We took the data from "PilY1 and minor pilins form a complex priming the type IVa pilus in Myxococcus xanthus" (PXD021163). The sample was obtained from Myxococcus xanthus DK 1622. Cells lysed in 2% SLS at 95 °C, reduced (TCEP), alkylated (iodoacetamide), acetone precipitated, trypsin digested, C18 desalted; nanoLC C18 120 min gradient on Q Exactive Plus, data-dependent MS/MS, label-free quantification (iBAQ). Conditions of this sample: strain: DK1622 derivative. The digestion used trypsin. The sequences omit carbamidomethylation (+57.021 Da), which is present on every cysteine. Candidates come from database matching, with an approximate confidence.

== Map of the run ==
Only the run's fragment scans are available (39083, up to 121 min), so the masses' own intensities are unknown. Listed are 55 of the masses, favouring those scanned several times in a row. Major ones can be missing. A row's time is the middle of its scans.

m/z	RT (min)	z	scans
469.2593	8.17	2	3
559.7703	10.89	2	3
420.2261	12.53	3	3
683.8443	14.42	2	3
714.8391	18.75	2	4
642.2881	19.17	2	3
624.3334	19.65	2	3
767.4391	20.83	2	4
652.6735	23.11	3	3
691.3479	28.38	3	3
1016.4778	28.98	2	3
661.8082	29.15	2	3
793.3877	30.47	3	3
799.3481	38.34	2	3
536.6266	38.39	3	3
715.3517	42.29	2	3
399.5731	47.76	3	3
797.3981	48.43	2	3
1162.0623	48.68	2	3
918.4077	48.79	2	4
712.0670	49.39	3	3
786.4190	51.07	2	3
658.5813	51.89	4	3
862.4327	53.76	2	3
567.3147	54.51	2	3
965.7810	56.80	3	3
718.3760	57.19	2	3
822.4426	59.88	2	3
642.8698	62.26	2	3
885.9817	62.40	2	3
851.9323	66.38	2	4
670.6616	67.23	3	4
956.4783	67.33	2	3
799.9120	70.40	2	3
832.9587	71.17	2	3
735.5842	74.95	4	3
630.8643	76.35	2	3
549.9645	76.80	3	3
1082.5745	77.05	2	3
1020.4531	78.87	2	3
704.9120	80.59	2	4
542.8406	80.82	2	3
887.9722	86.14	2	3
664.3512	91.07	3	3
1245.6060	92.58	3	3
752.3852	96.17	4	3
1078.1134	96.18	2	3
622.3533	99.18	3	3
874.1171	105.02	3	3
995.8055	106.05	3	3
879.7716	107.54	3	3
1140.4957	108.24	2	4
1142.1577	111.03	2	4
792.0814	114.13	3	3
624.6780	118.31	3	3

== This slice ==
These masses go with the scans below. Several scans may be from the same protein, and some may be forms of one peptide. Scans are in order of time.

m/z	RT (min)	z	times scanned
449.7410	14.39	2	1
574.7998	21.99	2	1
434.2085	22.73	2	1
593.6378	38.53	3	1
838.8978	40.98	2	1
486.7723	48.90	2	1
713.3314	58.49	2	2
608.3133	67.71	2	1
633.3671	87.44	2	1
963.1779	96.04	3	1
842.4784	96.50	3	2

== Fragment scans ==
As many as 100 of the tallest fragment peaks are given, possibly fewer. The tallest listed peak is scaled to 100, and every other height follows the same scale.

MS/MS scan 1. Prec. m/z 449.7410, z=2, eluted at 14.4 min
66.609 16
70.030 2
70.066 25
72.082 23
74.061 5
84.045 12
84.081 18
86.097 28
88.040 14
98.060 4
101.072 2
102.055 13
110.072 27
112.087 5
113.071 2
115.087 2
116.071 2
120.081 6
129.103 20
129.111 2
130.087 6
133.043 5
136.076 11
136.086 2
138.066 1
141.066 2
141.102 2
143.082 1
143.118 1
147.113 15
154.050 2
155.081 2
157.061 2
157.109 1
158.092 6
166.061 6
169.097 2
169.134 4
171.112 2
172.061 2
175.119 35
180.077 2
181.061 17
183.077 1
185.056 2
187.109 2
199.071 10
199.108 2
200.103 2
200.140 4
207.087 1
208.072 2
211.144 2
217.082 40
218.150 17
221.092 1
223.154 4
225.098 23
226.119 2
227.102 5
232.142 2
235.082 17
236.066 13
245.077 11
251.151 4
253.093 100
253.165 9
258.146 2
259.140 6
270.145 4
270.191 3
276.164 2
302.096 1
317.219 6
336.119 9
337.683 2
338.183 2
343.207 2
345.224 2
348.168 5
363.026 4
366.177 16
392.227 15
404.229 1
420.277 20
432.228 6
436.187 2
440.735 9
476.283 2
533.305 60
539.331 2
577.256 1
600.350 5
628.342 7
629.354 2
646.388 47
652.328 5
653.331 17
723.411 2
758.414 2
Potential peptides:
#1 DHLGSITR | firm
Fragment annotation: 253.09 (b2); 533.31 (y5); 646.39 (y6); 175.12 (y1); 86.10 (immonium L/I); 110.07 (immonium H); 225.10 (a2); 235.08 (b2-H2O); 366.18 (b3); 392.23 (y7++); 88.04 (a1); 440.74 (precursor-H2O++); 259.14 (y2-NH3); 158.09 (y1-NH3); 348.17 (b3-H2O); 112.09 (immonium R-NH3); 74.06 (immonium T); 251.15 (int HL); 223.15 (int HL-CO); 338.18 (a3); 476.28 (y4); 171.11 (int LG); 258.15 (int LGS); 276.16 (y2); 143.12 (int LG-CO); 157.11 (y1-H2O)

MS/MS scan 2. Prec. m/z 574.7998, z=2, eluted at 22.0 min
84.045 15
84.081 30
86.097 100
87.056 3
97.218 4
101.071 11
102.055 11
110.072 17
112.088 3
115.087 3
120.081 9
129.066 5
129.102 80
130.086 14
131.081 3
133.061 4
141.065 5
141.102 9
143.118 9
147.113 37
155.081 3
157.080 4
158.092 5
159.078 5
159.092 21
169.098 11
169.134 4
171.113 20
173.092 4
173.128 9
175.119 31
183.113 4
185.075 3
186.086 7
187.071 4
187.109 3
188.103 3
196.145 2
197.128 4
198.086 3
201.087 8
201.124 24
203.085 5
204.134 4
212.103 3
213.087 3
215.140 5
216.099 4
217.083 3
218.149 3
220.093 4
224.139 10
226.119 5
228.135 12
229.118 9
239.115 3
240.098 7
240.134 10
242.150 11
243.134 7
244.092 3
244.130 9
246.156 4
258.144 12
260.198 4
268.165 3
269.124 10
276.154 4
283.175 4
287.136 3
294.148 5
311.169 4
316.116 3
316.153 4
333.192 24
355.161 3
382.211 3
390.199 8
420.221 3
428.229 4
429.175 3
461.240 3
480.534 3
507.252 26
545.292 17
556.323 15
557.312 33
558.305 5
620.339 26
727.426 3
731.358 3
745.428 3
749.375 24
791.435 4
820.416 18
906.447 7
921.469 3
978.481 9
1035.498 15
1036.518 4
Potential peptides:
#1 LGGTAELSSSAR | firm
Fragment annotation: 86.10 (immonium L/I); 175.12 (y1); 507.25 (y5); 620.34 (y6); 749.38 (y7); 333.19 (y3); 171.11 (b2); 820.42 (y8); 84.05 (immonium E-H2O); 1035.50 (y11); 228.14 (b3); 102.06 (immonium E); 143.12 (a2); 978.48 (y10); 158.09 (y1-NH3); 311.17 (b4-H2O); 216.10 (int GGT); 246.16 (y2); 420.22 (y4); 461.24 (y9++); 921.47 (y9); 287.14 (int GGTA); 198.09 (int GGT-H2O); 382.21 (b5-H2O); 731.36 (y7-H2O); 112.09 (immonium R-NH3)

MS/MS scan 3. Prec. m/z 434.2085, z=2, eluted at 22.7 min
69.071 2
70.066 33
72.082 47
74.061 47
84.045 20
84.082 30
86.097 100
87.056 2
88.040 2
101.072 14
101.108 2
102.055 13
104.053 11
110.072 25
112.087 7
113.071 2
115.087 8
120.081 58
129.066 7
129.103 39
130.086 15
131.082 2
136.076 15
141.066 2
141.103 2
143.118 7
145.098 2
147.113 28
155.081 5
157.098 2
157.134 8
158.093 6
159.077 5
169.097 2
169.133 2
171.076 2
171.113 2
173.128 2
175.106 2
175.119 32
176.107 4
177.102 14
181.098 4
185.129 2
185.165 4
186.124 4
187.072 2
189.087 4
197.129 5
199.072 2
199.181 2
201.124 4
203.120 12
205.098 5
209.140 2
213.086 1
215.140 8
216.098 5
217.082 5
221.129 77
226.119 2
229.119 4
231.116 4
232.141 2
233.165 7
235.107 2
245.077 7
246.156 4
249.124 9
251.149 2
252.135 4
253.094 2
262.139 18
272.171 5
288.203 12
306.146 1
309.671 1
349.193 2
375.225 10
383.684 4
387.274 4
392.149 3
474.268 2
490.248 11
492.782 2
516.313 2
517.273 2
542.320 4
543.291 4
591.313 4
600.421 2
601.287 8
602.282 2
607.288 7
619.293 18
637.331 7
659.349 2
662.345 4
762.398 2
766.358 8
Potential peptides:
#1 TFEDIDK | firm
Fragment annotation: 86.10 (immonium L/I); 221.13 (a2); 120.08 (immonium F); 74.06 (a1); 129.10 (y1-H2O); 84.08 (immonium K-NH3); 147.11 (y1); 84.05 (immonium E-H2O); 262.14 (y2); 619.29 (y5); 130.09 (y1-NH3); 102.06 (immonium E); 490.25 (y4); 375.23 (y3); 249.12 (b2); 766.36 (y6); 601.29 (y5-H2O); 245.08 (int ED); 217.08 (int ED-CO); 201.12 (int DI-CO); 383.68 (y6++); 229.12 (int DI); 231.12 (b2-H2O); 88.04 (immonium D); 101.11 (immonium K)

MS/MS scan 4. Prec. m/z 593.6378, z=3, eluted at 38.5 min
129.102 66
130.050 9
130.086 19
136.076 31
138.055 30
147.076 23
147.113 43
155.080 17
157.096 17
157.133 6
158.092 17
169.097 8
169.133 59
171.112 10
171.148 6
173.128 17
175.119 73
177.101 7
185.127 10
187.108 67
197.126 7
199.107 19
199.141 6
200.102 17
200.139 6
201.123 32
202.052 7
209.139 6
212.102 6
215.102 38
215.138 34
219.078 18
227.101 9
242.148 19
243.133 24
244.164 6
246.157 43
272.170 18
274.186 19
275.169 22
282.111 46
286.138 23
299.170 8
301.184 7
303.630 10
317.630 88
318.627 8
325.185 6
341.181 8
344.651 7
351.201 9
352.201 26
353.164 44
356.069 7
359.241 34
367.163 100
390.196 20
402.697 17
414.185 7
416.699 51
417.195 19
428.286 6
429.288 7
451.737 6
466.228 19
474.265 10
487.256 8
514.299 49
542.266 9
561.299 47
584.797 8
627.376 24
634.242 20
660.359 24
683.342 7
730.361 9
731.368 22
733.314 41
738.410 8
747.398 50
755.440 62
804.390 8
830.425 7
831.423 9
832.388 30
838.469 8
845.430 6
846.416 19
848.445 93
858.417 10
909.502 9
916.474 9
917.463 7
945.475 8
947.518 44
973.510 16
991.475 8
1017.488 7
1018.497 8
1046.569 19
Potential peptides:
#1 HCHQAVVVTSVSDLAR | firm
Fragment annotation: 367.16 (b6++); 848.45 (y8); 317.63 (b5++); 175.12 (y1); 416.70 (b7++); 747.40 (y7); 561.30 (y5); 282.11 (b4++); 947.52 (y9); 246.16 (y2); 733.31 (b6); 359.24 (y3); 832.39 (b7); 660.36 (y6); 634.24 (b5); 466.23 (b8++); 1046.57 (y10); 158.09 (y1-NH3); 474.27 (y4); 730.36 (y7-NH3); 831.42 (y8-NH3); 804.39 (a7); 299.17 (int QAV); 830.43 (y8-H2O)

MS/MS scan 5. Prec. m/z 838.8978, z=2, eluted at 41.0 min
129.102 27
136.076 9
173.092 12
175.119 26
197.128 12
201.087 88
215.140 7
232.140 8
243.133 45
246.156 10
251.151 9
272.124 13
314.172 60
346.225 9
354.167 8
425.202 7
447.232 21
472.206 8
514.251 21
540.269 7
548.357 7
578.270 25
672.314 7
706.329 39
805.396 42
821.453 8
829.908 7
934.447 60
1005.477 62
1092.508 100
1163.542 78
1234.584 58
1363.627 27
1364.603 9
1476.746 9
Potential peptides:
#1 AELEAASAEVQMSNAR | firm
Fragment annotation: 1092.51 (y10); 201.09 (b2); 1163.54 (y11); 1005.48 (y9); 314.17 (b3); 934.45 (y8); 1234.58 (y12); 243.13 (int EL); 805.40 (y7); 706.33 (y6); 1363.63 (y13); 175.12 (y1); 578.27 (y5); 447.23 (y4); 514.25 (b5); 272.12 (int EAA); 173.09 (a2); 246.16 (y2); 672.31 (b7); 425.20 (b4-H2O); 215.14 (int EL-CO)

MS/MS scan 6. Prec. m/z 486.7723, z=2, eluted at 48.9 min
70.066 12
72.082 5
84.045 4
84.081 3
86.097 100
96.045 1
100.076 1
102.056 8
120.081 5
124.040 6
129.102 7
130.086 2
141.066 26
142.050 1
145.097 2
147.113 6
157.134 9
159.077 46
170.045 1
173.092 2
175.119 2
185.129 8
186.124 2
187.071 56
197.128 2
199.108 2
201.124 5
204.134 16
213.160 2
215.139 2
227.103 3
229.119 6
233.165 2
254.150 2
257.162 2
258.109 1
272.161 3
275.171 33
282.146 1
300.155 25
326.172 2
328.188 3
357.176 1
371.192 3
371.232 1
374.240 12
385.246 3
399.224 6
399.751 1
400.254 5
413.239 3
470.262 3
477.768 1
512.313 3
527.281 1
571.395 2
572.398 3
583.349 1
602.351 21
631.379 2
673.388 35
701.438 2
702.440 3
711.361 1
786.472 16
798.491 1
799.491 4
Potential peptides:
#1 GELADLVAGK | firm
Fragment annotation: 86.10 (immonium L/I); 187.07 (b2); 159.08 (a2); 673.39 (y7); 275.17 (y3); 300.16 (b3); 602.35 (y6); 204.13 (y2); 786.47 (y8); 374.24 (y4); 157.13 (int LA-CO); 185.13 (int LA); 102.06 (immonium E); 129.10 (y1-H2O); 147.11 (y1); 399.22 (int ADLV); 229.12 (int DL); 201.12 (int DL-CO); 72.08 (immonium V); 84.05 (immonium E-H2O); 272.16 (a3); 413.24 (int LADL); 328.19 (int DLV); 371.19 (b4); 84.08 (immonium K-NH3); 130.09 (y1-NH3); 186.12 (y2-H2O); 213.16 (int LV); 257.16 (y3-H2O); 477.77 (precursor-H2O++); 282.15 (b3-H2O)

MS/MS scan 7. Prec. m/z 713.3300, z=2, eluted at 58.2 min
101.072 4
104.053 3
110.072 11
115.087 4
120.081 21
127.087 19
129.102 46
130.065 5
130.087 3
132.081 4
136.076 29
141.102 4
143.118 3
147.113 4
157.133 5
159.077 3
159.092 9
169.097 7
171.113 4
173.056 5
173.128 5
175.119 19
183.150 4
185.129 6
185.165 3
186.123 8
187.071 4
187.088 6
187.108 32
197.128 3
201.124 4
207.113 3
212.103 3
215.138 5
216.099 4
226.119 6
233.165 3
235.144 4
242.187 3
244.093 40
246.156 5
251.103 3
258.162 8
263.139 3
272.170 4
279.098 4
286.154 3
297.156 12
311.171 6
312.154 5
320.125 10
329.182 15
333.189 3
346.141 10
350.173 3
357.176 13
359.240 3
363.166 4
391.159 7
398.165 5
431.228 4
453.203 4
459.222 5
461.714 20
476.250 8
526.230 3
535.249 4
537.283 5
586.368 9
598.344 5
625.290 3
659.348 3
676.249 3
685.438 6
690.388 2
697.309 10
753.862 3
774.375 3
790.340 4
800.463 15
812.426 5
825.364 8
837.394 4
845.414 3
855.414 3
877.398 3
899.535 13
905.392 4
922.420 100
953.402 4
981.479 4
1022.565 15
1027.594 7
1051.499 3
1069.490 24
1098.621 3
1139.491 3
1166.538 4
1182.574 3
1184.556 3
Potential peptides:
#1 GN[Deamidated]ALFPQCGFSAR | firm
Fragment annotation: 922.42 (y8); 244.09 (b3); 1069.49 (y9); 120.08 (immonium F); 461.71 (y8++); 175.12 (y1); 329.18 (a4); 357.18 (b4); 697.31 (y6); 825.36 (y7); 537.28 (y5); 173.06 (b2); 246.16 (y2); 363.17 (int GFSA); 101.07 (immonium Q); 905.39 (y8-NH3); 216.10 (a3); 535.25 (y9++); 453.20 (y8-NH3++); 333.19 (y3); 1182.57 (y10)

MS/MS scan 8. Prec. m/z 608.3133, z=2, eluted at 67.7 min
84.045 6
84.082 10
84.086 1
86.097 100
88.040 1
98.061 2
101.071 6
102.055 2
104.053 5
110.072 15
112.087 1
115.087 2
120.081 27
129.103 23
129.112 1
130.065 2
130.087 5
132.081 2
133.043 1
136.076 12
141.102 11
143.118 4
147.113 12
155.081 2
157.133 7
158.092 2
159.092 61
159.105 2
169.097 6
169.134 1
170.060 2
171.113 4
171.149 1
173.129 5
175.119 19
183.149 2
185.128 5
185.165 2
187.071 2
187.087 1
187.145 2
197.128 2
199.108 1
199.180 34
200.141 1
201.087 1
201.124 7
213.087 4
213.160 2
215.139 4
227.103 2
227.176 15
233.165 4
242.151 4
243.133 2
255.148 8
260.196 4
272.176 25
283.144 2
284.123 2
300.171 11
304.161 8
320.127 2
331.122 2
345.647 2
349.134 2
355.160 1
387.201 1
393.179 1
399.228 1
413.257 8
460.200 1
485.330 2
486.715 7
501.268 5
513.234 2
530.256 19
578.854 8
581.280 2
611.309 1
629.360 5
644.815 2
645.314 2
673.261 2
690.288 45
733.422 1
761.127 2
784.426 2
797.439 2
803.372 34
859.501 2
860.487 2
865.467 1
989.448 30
Potential peptides:
#1 LLWICPEER | firm
Fragment annotation: 86.10 (immonium L/I); 159.09 (immonium W); 690.29 (y5); 803.37 (y6); 199.18 (a2); 989.45 (y7); 272.18 (int LW-CO); 530.26 (y4); 175.12 (y1); 227.18 (b2); 300.17 (int LW); 413.26 (b3); 304.16 (y2); 486.72 (y7-NH3++); 84.05 (immonium E-H2O); 513.23 (y4-NH3); 345.65 (y5++); 158.09 (y1-NH3); 102.06 (immonium E); 227.10 (int PE); 673.26 (y5-NH3); 460.20 (int WIC); 129.11 (immonium R); 199.11 (int PE-CO); 112.09 (immonium R-NH3); 133.04 (immonium C(cam))

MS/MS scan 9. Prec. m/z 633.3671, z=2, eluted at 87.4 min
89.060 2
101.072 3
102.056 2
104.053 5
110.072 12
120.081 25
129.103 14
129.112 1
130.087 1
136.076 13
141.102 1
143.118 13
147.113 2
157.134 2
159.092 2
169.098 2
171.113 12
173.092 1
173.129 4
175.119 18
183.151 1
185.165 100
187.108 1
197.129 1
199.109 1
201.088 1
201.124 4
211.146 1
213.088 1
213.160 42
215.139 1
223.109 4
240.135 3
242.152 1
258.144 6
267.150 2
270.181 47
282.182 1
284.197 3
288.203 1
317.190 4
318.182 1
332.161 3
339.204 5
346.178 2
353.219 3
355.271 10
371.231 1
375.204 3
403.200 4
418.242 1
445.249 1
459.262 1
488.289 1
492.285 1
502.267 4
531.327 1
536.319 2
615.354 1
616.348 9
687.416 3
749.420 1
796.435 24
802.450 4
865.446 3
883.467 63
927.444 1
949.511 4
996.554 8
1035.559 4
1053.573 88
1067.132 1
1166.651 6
Potential peptides:
#1 VLGLSYPTFLR | firm
Fragment annotation: 185.17 (a2); 1053.57 (y9); 883.47 (y7); 270.18 (b3); 213.16 (b2); 120.08 (immonium F); 796.44 (y6); 175.12 (y1); 136.08 (immonium Y); 143.12 (int LG-CO); 171.11 (int LG); 616.35 (y5-NH3); 996.55 (y8); 258.14 (int GLS); 1166.65 (y10); 1035.56 (y9-H2O); 317.19 (y5++); 201.12 (int LS); 173.13 (int LS-CO); 240.14 (int GLS-H2O); 284.20 (int LGL); 536.32 (y4); 346.18 (int PTF); 615.35 (b6-H2O); 459.26 (int PTFL); 371.23 (int LGLS); 288.20 (y2); 199.11 (int PT); 418.24 (y3-NH3)

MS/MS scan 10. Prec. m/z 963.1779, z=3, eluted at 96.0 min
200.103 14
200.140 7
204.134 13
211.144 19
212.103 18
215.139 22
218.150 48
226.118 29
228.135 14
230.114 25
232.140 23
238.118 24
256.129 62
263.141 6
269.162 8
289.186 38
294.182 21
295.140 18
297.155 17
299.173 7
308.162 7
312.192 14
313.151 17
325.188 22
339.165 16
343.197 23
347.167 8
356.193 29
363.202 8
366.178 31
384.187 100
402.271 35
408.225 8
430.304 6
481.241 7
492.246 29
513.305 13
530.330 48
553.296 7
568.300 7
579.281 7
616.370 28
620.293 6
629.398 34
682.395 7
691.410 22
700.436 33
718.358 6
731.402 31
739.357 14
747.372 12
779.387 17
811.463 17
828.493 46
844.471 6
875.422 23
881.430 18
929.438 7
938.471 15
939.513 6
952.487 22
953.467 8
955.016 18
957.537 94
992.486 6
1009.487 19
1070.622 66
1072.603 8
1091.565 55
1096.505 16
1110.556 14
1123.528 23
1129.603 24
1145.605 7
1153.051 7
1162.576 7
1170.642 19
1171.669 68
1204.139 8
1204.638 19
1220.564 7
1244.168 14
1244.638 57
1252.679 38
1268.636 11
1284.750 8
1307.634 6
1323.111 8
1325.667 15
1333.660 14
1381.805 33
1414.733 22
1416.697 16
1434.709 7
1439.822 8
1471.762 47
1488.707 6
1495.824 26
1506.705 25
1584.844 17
Potential peptides:
#1 GAPASPPPAESLSTEGGPLTLEQAVQLAAK | firm
Fragment annotation: 384.19 (b5); 957.54 (y9); 1171.67 (y11); 1070.62 (y10); 256.13 (int PAS); 530.33 (y5); 218.15 (y2); 828.49 (y8); 289.19 (y3); 402.27 (y4); 629.40 (y6); 700.44 (y7); 1381.81 (y13); 366.18 (b5-H2O); 356.19 (a5); 226.12 (b3); 492.25 (int PPPAE); 1506.71 (b17); 238.12 (int PAS-H2O); 875.42 (b10); 691.41 (y13++); 215.14 (int LT); 325.19 (int GGPL); 294.18 (int PLT-H2O); 211.14 (int PL); 1204.64 (y24++ isotope); 955.02 (y19-NH3++); 212.10 (int GGP); 297.16 (b4); 811.46 (y8-NH3); 228.14 (int VQ); 312.19 (int PLT); 200.10 (int QA); 513.31 (y5-NH3); 1284.75 (y12); 269.16 (a4); 363.20 (int PPPA); 1204.14 (y24++); 299.17 (int QAV); 579.28 (int PPPAES); 682.40 (y13-H2O++); 1162.58 (b13); 481.24 (b6); 200.14 (y2-H2O); 1488.71 (b17-H2O)

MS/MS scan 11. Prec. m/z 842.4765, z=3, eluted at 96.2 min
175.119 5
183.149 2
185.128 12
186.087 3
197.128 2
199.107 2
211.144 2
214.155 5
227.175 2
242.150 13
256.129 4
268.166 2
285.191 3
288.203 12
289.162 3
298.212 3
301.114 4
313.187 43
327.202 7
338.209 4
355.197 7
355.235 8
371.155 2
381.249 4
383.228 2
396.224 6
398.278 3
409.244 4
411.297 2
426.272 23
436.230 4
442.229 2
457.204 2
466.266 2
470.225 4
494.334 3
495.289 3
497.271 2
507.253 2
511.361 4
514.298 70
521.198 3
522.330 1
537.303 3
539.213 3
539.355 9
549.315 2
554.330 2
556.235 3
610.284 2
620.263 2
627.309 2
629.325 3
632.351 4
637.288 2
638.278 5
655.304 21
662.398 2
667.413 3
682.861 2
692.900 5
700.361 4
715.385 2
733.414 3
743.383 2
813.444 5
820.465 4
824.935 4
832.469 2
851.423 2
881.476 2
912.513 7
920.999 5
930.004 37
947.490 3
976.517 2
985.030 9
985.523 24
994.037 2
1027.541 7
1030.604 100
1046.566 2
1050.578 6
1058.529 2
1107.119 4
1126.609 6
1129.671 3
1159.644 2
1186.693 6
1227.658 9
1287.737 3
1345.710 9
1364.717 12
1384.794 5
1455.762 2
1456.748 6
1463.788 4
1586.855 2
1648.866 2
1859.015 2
Potential peptides:
#1 ALQLLQPLGQVHTVDVLADPEIR | firm
Fragment annotation: 514.30 (y4); 313.19 (b3); 930.00 (y17++); 985.52 (y18-NH3++); 426.27 (b4); 242.15 (int LQ); 185.13 (b2); 1364.72 (y12); 288.20 (y2); 985.03 (y18-H2O++); 539.36 (b5); 1227.66 (y11); 355.24 (int LQL); 1027.54 (y9); 912.51 (y8); 1050.58 (y19++); 396.22 (int QPLG); 1126.61 (y10); 813.44 (y7); 175.12 (y1); 214.16 (int LQ-CO); 921.00 (y17-H2O++); 700.36 (y6); 824.94 (y15++); 632.35 (int PLGQVH); 409.24 (b4-NH3); 511.36 (a5); 1107.12 (y20++); 1463.79 (y13); 495.29 (int PLGQV); 398.28 (a4); 629.33 (y5); 285.19 (a3); 667.41 (b6); 682.86 (y12++); 227.18 (int LL); 1046.57 (b20-NH3++); 1648.87 (y15); 1859.02 (y17); 183.15 (int PL-CO); 268.17 (int PLG); 497.27 (y4-NH3); 881.48 (y16++); 994.04 (y18++); 211.14 (int PL); 522.33 (b5-NH3)
Probable second peptide in the scan: ANDPTGVPISALIFGGR [z=2] - 186.09 (b2); 289.16 (y3); 301.11 (b3); 436.23 (y4); 549.32 (y5); 556.24 (b6); 655.30 (b7); 662.40 (y6); 820.47 (y8); 1030.60 (y10); 1129.67 (y11); 1186.69 (y12); 1287.74 (y13); 1384.79 (y14)

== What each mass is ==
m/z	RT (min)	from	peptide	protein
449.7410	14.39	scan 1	DHLGSITR	VWA domain-containing protein (Q1D5V5)
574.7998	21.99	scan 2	LGGTAELSSSAR	Sigma-54 dependent DNA-binding response regulator (Q1D326)
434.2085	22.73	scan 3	TFEDIDK	VWA domain-containing protein (Q1D5V5)
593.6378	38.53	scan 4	HCHQAVVVTSVSDLAR	VWA domain-containing protein (Q1D5V5)
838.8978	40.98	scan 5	AELEAASAEVQMSNAR	Efflux transporter, outer membrane efflux protein (Q1D5I8)
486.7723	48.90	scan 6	GELADLVAGK	Glutaredoxin (Q1DAS0)
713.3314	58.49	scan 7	GN[Deamidated]ALFPQCGFSAR	Glutaredoxin (Q1DAS0)
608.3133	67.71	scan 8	LLWICPEER	VWA domain-containing protein (Q1D5V5)
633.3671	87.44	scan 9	VLGLSYPTFLR	Sigma-54 dependent DNA-binding response regulator (Q1D326)
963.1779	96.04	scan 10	GAPASPPPAESLSTEGGPLTLEQAVQLAAK	Efflux transporter, outer membrane efflux protein (Q1D5I8)
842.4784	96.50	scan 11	ALQLLQPLGQVHTVDVLADPEIR	Glutaredoxin (Q1DAS0)

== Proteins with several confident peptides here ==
- Scans 1, 3, 4 and 8: 4 peptides of VWA domain-containing protein (MXAN_3786, Q1D5V5). These scans cover residues 102-108, 407-414, 446-454 and 470-485 of its 493 residues.
- Scans 2 and 9: 2 peptides of Sigma-54 dependent DNA-binding response regulator (MXAN_4785, Q1D326). These scans cover residues 265-276 and 432-442 of its 447 residues.
- Scans 5 and 10: 2 peptides of Efflux transporter, outer membrane efflux protein (MXAN_3905, Q1D5I8). These scans cover residues 43-72 and 224-239 of its 469 residues.
- Scans 6, 7 and 11: 3 peptides of Glutaredoxin (MXAN_2024, Q1DAS0). These scans cover residues 24-59 and 94-103 of its 106 residues.